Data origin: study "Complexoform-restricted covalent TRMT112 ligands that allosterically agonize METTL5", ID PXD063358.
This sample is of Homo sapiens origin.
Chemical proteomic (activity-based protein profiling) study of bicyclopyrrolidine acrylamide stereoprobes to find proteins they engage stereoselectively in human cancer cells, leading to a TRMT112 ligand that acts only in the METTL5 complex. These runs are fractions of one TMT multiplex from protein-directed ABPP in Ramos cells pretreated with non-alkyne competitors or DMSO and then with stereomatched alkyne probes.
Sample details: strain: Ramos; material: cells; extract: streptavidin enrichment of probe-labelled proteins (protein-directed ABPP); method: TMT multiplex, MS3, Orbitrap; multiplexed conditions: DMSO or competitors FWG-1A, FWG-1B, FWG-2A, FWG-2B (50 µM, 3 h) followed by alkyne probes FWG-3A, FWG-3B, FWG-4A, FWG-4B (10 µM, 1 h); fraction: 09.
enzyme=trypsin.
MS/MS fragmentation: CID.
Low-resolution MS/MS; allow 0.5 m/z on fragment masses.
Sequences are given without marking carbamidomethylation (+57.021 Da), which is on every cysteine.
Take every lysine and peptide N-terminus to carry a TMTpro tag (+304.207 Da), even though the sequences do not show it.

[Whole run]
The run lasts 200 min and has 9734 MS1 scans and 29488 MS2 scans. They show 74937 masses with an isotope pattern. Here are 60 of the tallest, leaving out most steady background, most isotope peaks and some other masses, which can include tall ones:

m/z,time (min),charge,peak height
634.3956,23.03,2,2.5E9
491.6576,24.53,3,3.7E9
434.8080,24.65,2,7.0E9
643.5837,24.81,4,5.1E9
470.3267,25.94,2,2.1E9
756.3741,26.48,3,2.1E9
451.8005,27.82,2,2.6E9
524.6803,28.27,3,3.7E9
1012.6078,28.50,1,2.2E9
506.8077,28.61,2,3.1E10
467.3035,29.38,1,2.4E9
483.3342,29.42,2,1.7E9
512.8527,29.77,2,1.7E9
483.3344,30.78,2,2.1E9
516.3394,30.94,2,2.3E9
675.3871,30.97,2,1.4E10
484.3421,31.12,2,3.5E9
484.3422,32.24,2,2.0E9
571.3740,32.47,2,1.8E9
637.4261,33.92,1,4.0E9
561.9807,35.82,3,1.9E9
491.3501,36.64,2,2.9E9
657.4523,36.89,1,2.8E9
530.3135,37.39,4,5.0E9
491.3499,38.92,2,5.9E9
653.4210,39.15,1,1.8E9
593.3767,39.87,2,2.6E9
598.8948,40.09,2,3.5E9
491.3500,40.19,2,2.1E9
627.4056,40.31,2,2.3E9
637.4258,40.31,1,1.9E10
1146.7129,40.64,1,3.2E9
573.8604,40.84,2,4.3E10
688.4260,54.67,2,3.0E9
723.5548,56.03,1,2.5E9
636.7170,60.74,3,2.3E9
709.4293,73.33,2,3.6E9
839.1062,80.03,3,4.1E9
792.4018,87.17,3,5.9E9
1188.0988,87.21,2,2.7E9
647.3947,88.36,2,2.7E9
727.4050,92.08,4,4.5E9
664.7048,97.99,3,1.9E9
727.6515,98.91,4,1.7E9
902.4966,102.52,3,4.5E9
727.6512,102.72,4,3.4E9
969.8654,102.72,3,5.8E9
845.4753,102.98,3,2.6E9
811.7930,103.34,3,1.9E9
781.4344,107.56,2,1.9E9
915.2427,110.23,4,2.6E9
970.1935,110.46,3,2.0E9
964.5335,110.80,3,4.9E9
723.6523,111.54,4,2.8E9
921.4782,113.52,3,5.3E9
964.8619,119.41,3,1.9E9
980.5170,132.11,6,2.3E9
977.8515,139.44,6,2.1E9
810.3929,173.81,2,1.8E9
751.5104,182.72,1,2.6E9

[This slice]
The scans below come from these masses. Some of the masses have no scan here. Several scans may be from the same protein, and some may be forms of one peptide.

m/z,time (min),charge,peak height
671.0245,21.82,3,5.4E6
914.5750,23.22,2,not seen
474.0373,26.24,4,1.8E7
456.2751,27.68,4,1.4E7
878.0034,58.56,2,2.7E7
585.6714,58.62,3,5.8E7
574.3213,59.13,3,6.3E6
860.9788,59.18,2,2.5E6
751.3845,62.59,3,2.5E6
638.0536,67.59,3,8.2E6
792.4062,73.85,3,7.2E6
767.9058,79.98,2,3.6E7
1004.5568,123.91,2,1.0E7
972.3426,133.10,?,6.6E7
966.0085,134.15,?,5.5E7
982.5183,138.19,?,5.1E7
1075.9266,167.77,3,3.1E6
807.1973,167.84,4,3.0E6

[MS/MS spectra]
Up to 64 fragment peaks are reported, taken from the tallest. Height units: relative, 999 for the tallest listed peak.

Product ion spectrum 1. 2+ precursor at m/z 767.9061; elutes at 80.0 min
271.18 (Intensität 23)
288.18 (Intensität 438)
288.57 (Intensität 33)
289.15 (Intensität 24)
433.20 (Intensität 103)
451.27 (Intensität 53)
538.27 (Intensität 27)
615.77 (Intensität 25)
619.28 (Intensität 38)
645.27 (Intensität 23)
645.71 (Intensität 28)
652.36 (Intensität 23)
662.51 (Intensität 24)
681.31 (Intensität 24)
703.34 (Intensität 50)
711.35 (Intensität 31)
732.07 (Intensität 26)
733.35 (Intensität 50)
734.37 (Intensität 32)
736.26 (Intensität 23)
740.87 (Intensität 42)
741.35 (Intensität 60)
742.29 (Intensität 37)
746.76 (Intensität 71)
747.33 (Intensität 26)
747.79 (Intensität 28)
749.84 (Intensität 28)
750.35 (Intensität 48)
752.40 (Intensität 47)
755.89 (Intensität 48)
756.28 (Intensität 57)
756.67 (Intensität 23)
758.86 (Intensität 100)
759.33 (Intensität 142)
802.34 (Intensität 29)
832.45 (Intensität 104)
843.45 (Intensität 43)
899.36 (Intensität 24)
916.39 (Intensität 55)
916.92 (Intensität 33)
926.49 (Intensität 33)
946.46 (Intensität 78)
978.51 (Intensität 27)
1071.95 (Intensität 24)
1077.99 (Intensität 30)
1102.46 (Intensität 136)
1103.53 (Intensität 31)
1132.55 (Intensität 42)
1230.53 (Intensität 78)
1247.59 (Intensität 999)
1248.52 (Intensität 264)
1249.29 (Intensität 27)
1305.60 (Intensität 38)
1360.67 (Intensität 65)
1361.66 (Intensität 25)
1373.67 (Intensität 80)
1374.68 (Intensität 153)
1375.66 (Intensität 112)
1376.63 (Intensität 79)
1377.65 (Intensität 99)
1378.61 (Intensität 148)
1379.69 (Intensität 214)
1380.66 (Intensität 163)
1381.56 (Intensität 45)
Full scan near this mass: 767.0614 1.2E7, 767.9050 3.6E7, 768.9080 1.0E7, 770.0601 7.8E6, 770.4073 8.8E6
Matches:
#1 QWNVNWDIR - 0.99
Protein: Fermitin family homolog 3 (FERMT3, Q86UX7)
Fragment matches: 271.18 = y2-NH3 | 288.18 = y2 | 433.20 = b1 | 619.28 = b2 | 703.34 = y5 | 733.35 = b3 | 758.86 = p-H2O^2+ | 802.34 = y6 | 832.45 = b4 | 899.36 = y7-NH3 | 916.39 = y7 | 946.46 = b5 | 1102.46 = y8 | 1103.53 = y8 isotope | 1132.55 = b6 | 1230.53 = b7-NH3 | 1247.59 = b7 | 1248.52 = b7 isotope | 1360.67 = b8 | 1361.66 = b8 isotope

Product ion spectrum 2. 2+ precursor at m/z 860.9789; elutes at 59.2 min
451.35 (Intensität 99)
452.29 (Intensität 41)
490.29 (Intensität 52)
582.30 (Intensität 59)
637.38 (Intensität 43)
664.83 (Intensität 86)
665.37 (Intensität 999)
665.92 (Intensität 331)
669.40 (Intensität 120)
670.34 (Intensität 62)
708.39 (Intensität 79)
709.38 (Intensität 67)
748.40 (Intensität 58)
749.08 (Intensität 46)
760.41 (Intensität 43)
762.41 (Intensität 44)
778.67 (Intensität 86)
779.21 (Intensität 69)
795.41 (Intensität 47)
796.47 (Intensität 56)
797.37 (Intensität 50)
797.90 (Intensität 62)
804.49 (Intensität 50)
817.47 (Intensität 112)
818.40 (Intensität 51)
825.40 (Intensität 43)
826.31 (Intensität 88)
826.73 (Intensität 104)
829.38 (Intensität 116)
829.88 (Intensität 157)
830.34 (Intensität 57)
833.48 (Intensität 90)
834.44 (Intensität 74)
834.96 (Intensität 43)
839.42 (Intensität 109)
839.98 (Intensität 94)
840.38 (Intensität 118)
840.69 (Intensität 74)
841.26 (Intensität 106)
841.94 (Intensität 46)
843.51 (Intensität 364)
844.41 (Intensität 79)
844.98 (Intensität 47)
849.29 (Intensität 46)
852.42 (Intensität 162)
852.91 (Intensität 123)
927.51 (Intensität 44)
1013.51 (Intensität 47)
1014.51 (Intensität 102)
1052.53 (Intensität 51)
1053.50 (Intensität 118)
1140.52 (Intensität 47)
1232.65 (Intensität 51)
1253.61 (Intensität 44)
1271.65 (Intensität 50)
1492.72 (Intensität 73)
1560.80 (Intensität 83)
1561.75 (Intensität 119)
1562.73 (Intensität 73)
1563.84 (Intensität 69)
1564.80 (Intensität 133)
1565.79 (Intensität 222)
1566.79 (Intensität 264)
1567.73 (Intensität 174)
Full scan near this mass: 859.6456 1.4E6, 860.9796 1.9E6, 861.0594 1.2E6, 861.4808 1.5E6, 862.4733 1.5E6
Matches:
#1 GQFASSGLSMK - 0.90
Protein: Conserved oligomeric Golgi complex subunit 1 (COG1, Q8WTW3)
Fragment matches: 451.35 = y1 | 452.29 = y1 isotope | 490.29 = b2 | 582.30 = y2 | 637.38 = b3 | 669.40 = y3 | 670.34 = y3 isotope | 708.39 = b4 | 795.41 = b5 | 839.42 = y5 | 852.91 = p-NH3^2+ | 1013.51 = y7 | 1052.53 = b8 | 1253.61 = b10-NH3

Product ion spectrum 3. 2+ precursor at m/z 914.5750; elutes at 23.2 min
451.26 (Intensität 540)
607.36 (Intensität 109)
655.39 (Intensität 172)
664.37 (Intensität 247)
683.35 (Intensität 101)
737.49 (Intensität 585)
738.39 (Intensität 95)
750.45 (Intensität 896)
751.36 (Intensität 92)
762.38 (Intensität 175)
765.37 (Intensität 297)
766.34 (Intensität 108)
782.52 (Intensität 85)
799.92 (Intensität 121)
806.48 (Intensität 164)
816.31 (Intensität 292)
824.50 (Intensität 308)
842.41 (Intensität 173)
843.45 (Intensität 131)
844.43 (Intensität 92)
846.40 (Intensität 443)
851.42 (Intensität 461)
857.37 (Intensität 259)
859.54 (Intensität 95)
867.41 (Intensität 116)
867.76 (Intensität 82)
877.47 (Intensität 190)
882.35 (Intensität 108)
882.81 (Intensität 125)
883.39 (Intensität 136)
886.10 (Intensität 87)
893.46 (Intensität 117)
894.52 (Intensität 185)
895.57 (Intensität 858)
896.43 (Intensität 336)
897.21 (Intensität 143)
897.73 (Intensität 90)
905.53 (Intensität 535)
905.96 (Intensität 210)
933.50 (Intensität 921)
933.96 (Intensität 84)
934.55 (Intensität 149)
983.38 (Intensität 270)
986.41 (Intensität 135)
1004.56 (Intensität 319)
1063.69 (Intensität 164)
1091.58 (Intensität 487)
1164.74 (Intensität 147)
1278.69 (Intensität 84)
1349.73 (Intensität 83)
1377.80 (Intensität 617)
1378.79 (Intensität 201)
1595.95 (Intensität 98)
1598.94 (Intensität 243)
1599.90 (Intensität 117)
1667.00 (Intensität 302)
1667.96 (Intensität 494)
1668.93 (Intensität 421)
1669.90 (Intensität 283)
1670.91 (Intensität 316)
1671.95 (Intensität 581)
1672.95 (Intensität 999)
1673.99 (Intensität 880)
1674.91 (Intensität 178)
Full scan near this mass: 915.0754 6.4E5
Matches:
#1 KSAPATGGVK - 0.99
Protein: Histone H3.1 (H3C1, P68431) (or a close relative)
Fragment matches: 451.26 = y1 | 607.36 = y3 | 664.37 = y4 | 737.49 = b1 | 738.39 = b1 isotope | 765.37 = y5 | 766.34 = y5 isotope | 806.48 = b2-H2O | 824.50 = b2 | 867.41 = a3 | 877.47 = b3-H2O | 895.57 = b3 | 896.43 = b3 isotope | 905.53 = p-H2O^2+ | 933.50 = y7 | 1004.56 = y8 | 1063.69 = b5 | 1091.58 = y9 | 1164.74 = b6 | 1278.69 = b8 | 1377.80 = b9 | 1378.79 = b9 isotope

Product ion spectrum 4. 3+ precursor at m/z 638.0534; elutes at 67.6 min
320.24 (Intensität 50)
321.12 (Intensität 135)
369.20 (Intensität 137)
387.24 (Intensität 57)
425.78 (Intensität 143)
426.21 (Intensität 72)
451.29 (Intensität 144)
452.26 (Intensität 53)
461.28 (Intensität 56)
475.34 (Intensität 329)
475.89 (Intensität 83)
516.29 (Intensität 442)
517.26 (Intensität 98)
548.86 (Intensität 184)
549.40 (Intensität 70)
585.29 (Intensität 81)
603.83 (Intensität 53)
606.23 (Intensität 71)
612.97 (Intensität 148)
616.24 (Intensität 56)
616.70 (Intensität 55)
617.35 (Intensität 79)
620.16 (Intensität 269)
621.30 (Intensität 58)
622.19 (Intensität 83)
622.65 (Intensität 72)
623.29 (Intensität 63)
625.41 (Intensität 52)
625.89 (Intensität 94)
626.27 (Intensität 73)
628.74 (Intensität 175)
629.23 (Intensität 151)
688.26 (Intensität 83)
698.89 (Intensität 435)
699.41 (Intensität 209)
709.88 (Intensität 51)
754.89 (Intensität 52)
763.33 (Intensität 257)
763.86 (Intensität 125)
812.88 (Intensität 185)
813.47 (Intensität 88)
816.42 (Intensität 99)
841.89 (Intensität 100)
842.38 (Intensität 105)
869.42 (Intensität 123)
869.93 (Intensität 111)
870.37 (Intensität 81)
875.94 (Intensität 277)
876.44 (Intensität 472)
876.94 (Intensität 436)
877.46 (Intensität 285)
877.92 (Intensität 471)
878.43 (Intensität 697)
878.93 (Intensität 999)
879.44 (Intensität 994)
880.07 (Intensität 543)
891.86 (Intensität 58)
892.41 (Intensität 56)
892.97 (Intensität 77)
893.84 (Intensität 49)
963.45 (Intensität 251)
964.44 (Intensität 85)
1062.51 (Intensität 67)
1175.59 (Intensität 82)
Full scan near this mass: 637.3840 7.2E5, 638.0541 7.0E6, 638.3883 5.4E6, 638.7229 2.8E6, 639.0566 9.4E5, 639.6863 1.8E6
Matches:
#1 KLVFQGDEVLR - 0.99
Protein: GEM-interacting protein (GMIP, Q9P107)
Fragment matches: 369.20 = y3-H2O or b1^2+ | 387.24 = y3 | 425.78 = b2^2+ | 475.34 = b3^2+ | 516.29 = y4 | 517.26 = y4 isotope | 548.86 = b4^2+ | 612.97 = b5^2+ | 688.26 = y6 | 698.89 = b7^2+ | 763.33 = b8^2+ | 812.88 = b9^2+ | 816.42 = y7 | 869.42 = b10^2+ | 963.45 = y8 | 964.44 = y8 isotope | 1062.51 = y9 | 1175.59 = y10

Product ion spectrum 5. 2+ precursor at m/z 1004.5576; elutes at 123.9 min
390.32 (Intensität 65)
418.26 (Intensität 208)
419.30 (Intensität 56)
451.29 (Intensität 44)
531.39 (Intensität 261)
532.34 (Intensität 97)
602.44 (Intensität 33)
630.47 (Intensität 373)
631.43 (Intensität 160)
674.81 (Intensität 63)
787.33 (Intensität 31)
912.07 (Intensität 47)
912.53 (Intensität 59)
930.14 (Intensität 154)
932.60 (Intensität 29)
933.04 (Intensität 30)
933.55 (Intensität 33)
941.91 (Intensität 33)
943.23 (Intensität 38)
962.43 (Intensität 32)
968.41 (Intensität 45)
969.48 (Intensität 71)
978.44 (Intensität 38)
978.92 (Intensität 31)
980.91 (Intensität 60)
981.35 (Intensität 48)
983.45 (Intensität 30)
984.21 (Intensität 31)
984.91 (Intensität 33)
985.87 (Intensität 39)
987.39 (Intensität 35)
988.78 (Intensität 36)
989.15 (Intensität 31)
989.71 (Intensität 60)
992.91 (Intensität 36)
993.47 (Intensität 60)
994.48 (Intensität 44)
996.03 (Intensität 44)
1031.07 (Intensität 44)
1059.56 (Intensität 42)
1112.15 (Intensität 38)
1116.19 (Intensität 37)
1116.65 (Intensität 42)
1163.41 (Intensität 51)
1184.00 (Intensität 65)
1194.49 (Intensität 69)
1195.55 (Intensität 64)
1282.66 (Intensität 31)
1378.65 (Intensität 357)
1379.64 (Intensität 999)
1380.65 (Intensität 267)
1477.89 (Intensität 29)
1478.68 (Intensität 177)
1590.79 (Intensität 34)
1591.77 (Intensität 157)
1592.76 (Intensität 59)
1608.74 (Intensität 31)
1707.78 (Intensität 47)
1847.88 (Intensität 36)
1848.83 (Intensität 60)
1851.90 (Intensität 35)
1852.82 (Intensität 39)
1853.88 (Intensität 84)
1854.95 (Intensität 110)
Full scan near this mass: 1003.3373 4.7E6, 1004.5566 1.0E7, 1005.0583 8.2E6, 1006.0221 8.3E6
Matches:
#1 LLVPSPEGMSEIYLR - 0.99
Protein: Fermitin family homolog 3 (FERMT3, Q86UX7)
Fragment matches: 390.32 = a1 | 418.26 = b1 | 419.30 = b1 isotope | 451.29 = y3 | 531.39 = b2 | 532.34 = b2 isotope | 602.44 = a3 | 630.47 = b3 | 631.43 = b3 isotope | 968.41 = y8 | 1194.49 = y10 | 1195.55 = y10 isotope | 1378.65 = y12 | 1590.79 = y14

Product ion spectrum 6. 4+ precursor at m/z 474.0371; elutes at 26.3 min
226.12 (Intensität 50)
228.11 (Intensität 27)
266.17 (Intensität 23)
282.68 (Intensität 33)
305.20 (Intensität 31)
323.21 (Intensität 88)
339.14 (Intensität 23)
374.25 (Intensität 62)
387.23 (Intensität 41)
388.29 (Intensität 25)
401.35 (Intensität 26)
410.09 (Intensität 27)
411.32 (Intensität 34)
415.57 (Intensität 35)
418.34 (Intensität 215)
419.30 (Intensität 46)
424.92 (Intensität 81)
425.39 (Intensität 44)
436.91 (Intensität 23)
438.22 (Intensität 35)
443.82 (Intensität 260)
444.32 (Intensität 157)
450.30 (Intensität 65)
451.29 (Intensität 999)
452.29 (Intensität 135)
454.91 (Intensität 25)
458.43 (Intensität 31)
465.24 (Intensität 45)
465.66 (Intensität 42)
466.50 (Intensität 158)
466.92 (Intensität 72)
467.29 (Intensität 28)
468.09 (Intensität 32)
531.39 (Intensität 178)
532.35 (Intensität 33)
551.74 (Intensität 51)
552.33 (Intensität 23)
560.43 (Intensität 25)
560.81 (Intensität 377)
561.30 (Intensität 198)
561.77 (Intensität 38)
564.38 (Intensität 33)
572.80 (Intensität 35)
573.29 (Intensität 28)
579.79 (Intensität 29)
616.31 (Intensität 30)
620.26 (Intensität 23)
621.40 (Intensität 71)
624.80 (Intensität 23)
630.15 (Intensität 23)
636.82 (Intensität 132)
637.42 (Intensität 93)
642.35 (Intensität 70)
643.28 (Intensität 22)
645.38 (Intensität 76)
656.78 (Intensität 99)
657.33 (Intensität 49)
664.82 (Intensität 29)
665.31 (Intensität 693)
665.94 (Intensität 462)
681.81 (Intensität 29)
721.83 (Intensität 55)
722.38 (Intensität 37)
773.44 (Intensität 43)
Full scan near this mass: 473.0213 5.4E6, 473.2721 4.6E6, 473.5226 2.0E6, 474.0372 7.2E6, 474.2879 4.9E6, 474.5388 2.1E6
Matches:
#1 LLNQPHHGAGIK - 0.99
Protein: Conserved oligomeric Golgi complex subunit 1 (COG1, Q8WTW3)
Fragment matches: 323.21 = b3^2+ | 418.34 = b1 | 419.30 = b1 isotope | 424.92 = b9^3+ | 443.82 = y6^2+ | 451.29 = y1 | 452.29 = y1 isotope | 531.39 = b2 | 532.35 = b2 isotope | 560.81 = y8^2+ | 564.38 = y2 | 621.40 = y3 | 624.80 = y9^2+ | 636.82 = b9^2+ | 645.38 = b3 | 665.31 = b10^2+ | 773.44 = b4

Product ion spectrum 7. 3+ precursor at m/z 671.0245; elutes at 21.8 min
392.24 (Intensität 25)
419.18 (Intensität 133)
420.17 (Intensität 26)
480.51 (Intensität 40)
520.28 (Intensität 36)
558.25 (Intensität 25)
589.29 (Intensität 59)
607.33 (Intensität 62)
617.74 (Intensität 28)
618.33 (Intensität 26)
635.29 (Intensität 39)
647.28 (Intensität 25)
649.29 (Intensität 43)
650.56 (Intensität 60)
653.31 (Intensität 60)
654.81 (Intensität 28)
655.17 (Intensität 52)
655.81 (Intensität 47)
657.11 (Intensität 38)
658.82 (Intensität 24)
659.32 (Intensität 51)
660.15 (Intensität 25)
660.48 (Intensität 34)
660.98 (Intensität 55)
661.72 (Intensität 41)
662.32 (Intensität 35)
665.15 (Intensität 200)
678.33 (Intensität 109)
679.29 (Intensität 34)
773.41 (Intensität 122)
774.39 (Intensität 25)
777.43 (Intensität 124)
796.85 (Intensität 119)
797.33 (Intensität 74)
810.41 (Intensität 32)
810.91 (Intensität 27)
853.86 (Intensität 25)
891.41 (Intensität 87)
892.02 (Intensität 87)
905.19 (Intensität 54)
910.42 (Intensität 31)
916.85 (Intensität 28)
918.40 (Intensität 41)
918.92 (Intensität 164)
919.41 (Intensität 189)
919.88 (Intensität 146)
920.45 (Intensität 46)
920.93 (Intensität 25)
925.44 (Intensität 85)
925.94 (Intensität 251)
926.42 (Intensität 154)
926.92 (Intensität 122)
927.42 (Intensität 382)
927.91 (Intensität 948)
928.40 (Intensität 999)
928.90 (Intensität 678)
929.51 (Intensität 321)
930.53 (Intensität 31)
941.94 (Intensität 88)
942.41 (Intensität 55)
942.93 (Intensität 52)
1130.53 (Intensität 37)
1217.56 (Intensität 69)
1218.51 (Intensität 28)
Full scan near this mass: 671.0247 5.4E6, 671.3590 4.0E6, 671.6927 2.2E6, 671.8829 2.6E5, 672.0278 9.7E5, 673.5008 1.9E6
Matches:
#1 SGASAVSGGSGVSQRPFR - 0.90
Protein: RNA polymerase II elongation factor ELL (ELL, P55199)
Fragment matches: 392.24 = b1 | 419.18 = y3 | 420.17 = y3 isotope | 520.28 = b3 | 589.29 = b4-H2O | 607.33 = b4 | 665.15 = p-H2O^3+ | 678.33 = b5 | 679.29 = b5 isotope | 777.43 = b6 | 796.85 = b15^2+ | 810.41 = y17^2+ | 919.41 = b17^2+ | 928.40 = y8-H2O

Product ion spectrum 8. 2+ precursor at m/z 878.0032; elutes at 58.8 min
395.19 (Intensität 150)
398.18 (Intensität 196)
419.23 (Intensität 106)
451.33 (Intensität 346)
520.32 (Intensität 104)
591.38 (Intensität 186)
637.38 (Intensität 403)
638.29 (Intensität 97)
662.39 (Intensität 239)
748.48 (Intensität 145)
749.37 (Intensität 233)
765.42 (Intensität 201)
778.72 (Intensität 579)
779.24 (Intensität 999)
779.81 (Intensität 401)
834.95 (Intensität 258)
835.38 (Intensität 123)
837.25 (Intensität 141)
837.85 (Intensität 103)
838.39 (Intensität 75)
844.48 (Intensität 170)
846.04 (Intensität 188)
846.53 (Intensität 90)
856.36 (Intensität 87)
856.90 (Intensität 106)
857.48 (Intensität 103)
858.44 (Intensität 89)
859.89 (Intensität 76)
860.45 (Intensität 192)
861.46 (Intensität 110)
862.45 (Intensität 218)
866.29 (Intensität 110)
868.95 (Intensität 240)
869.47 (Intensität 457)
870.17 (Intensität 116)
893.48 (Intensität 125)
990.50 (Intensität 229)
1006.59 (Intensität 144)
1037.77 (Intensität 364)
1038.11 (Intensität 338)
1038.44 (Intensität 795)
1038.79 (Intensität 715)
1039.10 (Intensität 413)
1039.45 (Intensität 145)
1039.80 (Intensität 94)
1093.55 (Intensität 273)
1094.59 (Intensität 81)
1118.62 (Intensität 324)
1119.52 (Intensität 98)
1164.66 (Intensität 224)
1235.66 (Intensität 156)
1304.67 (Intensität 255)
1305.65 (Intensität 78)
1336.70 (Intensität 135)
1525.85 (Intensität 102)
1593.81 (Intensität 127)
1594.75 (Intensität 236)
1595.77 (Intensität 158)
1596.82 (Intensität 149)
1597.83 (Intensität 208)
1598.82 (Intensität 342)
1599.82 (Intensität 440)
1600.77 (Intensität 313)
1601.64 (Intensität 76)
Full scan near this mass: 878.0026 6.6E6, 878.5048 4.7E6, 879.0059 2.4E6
Matches:
#1 NTAASLQQWK - 0.99
Protein: Survival motor neuron protein (SMN1, Q16637)
Fragment matches: 419.23 = b1 | 451.33 = y1 | 520.32 = b2 | 591.38 = b3 | 637.38 = y2 | 638.29 = y2 isotope | 662.39 = b4 | 748.48 = y3-NH3 | 749.37 = b5 | 765.42 = y3 | 844.48 = b6-H2O | 862.45 = b6 | 869.47 = p-H2O^2+ | 893.48 = y4 | 990.50 = b7 | 1006.59 = y5 | 1093.55 = y6 | 1094.59 = y6 isotope | 1118.62 = b8 | 1119.52 = b8 isotope | 1164.66 = y7 | 1235.66 = y8 | 1304.67 = b9 | 1305.65 = b9 isotope | 1336.70 = y9

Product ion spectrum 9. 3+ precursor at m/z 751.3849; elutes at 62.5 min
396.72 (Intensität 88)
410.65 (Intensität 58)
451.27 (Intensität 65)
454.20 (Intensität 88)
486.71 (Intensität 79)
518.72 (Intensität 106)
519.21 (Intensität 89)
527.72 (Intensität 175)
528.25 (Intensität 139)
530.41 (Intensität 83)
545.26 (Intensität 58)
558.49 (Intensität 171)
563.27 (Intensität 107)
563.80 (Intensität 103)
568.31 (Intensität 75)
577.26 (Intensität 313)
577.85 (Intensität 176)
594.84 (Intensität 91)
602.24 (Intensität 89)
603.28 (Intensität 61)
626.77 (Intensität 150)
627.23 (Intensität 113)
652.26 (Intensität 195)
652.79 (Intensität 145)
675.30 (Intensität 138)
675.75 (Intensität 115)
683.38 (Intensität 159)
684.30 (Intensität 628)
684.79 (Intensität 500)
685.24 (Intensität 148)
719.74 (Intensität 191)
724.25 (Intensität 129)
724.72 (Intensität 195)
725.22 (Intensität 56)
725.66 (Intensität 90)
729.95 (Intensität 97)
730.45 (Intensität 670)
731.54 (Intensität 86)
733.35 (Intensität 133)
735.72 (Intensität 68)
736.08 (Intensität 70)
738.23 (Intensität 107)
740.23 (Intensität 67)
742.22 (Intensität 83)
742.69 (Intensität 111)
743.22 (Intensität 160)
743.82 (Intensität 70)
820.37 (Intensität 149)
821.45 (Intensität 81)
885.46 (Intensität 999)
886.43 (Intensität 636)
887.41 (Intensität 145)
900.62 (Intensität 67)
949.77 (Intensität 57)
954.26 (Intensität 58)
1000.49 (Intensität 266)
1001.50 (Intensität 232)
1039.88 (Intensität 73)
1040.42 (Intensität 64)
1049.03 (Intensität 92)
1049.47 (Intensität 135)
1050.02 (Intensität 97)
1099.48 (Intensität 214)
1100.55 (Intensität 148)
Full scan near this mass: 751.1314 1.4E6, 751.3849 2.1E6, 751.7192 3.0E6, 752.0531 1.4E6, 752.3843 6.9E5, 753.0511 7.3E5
Matches:
#1 ASYGHSM[Oxidation]VVDPWGTVVAR - 0.99
Protein: Deaminated glutathione amidase (NIT1, Q86X76)
Fragment matches: 410.65 = b5^2+ | 454.20 = b6^2+ | 527.72 = b7^2+ | 545.26 = y5 | 577.26 = b8^2+ | 602.24 = y6 | 626.77 = b9^2+ | 675.30 = b10-H2O^2+ | 683.38 = b4 | 684.30 = b10^2+ | 733.35 = b11^2+ | 820.37 = b5 | 821.45 = b5 isotope | 885.46 = y8 | 886.43 = y8 isotope | 1000.49 = y9 | 1099.48 = y10 | 1100.55 = y10 isotope

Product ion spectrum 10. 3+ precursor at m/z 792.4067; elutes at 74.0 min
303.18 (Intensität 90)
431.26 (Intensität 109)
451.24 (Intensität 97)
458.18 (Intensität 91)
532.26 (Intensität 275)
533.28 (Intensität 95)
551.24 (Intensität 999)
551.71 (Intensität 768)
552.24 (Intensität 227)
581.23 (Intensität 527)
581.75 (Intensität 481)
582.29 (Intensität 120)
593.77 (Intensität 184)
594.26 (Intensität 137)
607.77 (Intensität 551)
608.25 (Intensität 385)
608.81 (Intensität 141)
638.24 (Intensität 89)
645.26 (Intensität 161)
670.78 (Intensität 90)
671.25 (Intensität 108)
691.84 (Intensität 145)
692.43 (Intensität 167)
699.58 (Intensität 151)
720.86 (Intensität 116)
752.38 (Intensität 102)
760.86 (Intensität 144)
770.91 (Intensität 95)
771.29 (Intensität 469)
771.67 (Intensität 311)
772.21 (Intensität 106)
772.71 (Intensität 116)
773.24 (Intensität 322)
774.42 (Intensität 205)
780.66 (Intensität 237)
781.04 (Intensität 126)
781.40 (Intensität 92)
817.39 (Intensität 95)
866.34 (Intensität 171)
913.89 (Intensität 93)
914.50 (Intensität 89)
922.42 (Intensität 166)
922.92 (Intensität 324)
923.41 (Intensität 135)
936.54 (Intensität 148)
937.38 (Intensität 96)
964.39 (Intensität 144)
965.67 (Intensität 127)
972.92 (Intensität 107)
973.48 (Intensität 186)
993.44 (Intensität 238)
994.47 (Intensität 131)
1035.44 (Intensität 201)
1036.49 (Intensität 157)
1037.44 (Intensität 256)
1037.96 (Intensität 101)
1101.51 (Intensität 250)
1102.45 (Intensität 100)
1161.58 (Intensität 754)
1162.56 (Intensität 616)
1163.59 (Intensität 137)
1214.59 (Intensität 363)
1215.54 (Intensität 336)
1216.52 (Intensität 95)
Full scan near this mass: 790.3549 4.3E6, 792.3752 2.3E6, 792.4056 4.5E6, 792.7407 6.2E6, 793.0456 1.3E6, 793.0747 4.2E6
Matches:
#1 HYFYADLPAGYQITQQR - 0.99
Protein: Glutamyl-tRNA(Gln) amidotransferase subunit B, mitochondrial (GATB, O75879)
Fragment matches: 303.18 = y2 | 431.26 = y3 | 458.18 = b4^2+ | 532.26 = y4 | 533.28 = y4 isotope | 551.24 = b6^2+ | 581.23 = y10^2+ | 607.77 = b7^2+ | 645.26 = y5 | 691.84 = b9^2+ | 720.86 = b10^2+ | 752.38 = b3 | 773.24 = y6 | 774.42 = y6 isotope | 922.92 = b13^2+ | 936.54 = y7 | 937.38 = y7 isotope | 973.48 = b14^2+ | 993.44 = y8 | 994.47 = y8 isotope | 1101.51 = b6 | 1102.45 = b6 isotope | 1161.58 = y10 | 1162.56 = y10 isotope | 1214.59 = b7 | 1215.54 = b7 isotope

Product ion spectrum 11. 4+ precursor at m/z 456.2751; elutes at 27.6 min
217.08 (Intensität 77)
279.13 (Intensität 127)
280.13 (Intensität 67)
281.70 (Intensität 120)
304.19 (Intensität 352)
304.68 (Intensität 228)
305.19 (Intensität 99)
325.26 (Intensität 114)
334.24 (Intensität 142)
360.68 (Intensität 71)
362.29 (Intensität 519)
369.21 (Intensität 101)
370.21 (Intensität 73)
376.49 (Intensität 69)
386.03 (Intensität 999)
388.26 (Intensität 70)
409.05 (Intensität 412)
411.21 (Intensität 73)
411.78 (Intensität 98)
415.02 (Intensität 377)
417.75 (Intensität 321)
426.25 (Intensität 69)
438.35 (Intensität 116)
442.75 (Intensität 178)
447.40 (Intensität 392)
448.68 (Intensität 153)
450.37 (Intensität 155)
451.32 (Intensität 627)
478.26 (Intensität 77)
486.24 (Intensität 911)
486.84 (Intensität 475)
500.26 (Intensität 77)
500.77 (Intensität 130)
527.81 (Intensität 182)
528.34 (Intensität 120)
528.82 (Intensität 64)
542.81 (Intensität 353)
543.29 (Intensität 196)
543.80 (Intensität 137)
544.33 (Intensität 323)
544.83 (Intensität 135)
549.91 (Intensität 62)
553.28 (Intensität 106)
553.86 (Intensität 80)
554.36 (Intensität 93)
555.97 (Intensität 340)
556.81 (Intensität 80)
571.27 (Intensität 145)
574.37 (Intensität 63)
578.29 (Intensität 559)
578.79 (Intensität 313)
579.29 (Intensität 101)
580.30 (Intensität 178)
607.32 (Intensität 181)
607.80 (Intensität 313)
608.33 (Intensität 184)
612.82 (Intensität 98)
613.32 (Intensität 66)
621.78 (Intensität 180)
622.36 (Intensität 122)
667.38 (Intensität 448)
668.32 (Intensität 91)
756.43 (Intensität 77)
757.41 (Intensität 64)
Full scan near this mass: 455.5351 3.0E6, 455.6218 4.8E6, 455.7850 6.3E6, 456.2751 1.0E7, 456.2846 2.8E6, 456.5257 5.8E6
Matches:
#1 LYRPHLASEK - 0.99
Protein: Tyrosine-protein kinase BTK (BTK, Q06187)
Fragment matches: 334.24 = y3^2+ | 369.21 = b3^2+ | 386.03 = b7^3+ | 415.02 = b8^3+ or y8^3+ | 426.25 = y5^2+ | 451.32 = y1 | 486.24 = b5^2+ | 542.81 = b6^2+ | 553.28 = a2 | 578.29 = b7^2+ | 580.30 = y2 | 621.78 = b8^2+ or y8^2+ | 667.38 = y3 | 668.32 = y3 isotope

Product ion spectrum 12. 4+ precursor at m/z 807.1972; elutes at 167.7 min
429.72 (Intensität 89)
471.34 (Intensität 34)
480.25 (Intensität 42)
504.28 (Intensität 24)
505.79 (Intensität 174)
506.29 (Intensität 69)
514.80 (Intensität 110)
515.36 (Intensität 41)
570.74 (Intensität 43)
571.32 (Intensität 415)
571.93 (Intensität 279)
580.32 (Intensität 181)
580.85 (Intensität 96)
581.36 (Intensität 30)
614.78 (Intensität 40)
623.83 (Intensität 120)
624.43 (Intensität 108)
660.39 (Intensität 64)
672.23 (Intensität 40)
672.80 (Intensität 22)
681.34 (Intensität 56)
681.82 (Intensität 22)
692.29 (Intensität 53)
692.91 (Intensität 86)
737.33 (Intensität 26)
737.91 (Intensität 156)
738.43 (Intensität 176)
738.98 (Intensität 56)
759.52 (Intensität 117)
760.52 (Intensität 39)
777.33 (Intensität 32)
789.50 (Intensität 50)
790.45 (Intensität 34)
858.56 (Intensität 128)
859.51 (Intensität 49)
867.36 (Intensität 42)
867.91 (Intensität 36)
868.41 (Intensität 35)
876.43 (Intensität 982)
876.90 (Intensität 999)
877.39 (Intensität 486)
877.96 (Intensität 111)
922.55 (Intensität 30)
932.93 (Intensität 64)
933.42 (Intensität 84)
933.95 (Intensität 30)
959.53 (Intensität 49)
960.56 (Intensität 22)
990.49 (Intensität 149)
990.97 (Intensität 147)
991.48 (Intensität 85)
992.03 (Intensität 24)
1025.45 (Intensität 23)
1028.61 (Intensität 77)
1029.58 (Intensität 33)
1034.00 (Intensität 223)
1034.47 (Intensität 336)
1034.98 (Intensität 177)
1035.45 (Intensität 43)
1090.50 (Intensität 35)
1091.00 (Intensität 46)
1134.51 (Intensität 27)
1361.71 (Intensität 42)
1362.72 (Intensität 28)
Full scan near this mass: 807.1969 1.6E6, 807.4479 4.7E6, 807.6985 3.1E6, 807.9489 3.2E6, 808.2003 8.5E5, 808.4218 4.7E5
Matches:
#1 LLEVVTSISDIPTGIPVHLELASM[Oxidation]TNR - 0.98
Protein: ADP-dependent glucokinase (ADPGK, Q9BRR6)
Fragment matches: 624.43 = y5 | 660.39 = b3 | 737.91 = b11^2+ | 759.52 = b4 | 760.52 = b4 isotope | 777.33 = y14^2+ | 858.56 = b5 | 859.51 = b5 isotope | 876.90 = y16^2+ | 933.42 = y17^2+ | 959.53 = b6 | 960.56 = b6 isotope | 990.49 = y18^2+ | 1028.61 = b7-H2O | 1029.58 = b7-H2O isotope | 1034.47 = y19^2+ | 1090.50 = y20^2+ | 1361.71 = b10 | 1362.72 = b10 isotope

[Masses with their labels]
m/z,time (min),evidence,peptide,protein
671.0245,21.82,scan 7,SGASAVSGGSGVSQRPFR,ELL
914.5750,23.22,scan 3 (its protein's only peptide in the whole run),KSAPATGGVK,H3C1 (or a close relative) (rests on one peptide)
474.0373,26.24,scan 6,LLNQPHHGAGIK,COG1
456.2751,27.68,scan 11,LYRPHLASEK,BTK
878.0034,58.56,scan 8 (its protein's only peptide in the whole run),NTAASLQQWK,SMN1 (rests on one peptide)
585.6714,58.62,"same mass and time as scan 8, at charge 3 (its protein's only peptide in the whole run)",NTAASLQQWK,SMN1 (rests on one peptide)
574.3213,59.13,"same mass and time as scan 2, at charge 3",GQFASSGLSMK,COG1
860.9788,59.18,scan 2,GQFASSGLSMK,COG1
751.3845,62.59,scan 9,ASYGHSM[Oxidation]VVDPWGTVVAR,NIT1
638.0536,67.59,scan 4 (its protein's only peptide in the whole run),KLVFQGDEVLR,GMIP (rests on one peptide)
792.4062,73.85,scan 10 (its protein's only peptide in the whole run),HYFYADLPAGYQITQQR,GATB (rests on one peptide)
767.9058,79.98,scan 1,QWNVNWDIR,FERMT3
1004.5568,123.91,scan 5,LLVPSPEGMSEIYLR,FERMT3
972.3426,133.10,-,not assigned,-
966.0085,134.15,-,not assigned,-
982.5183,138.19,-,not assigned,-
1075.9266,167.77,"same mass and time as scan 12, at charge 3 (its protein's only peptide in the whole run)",LLEVVTSISDIPTGIPVHLELASM[Oxidation]TNR,ADPGK (rests on one peptide)
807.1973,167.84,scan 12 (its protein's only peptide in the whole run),LLEVVTSISDIPTGIPVHLELASM[Oxidation]TNR,ADPGK (rests on one peptide)

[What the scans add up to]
- Scans 1 and 5: 2 peptides of Fermitin family homolog 3 (FERMT3, Q86UX7). These scans cover residues 424-438 and 599-607 of its 667 residues.
- Scans 2 and 6: 2 peptides of Conserved oligomeric Golgi complex subunit 1 (COG1, Q8WTW3). These scans cover residues 241-252 and 496-506 of its 980 residues.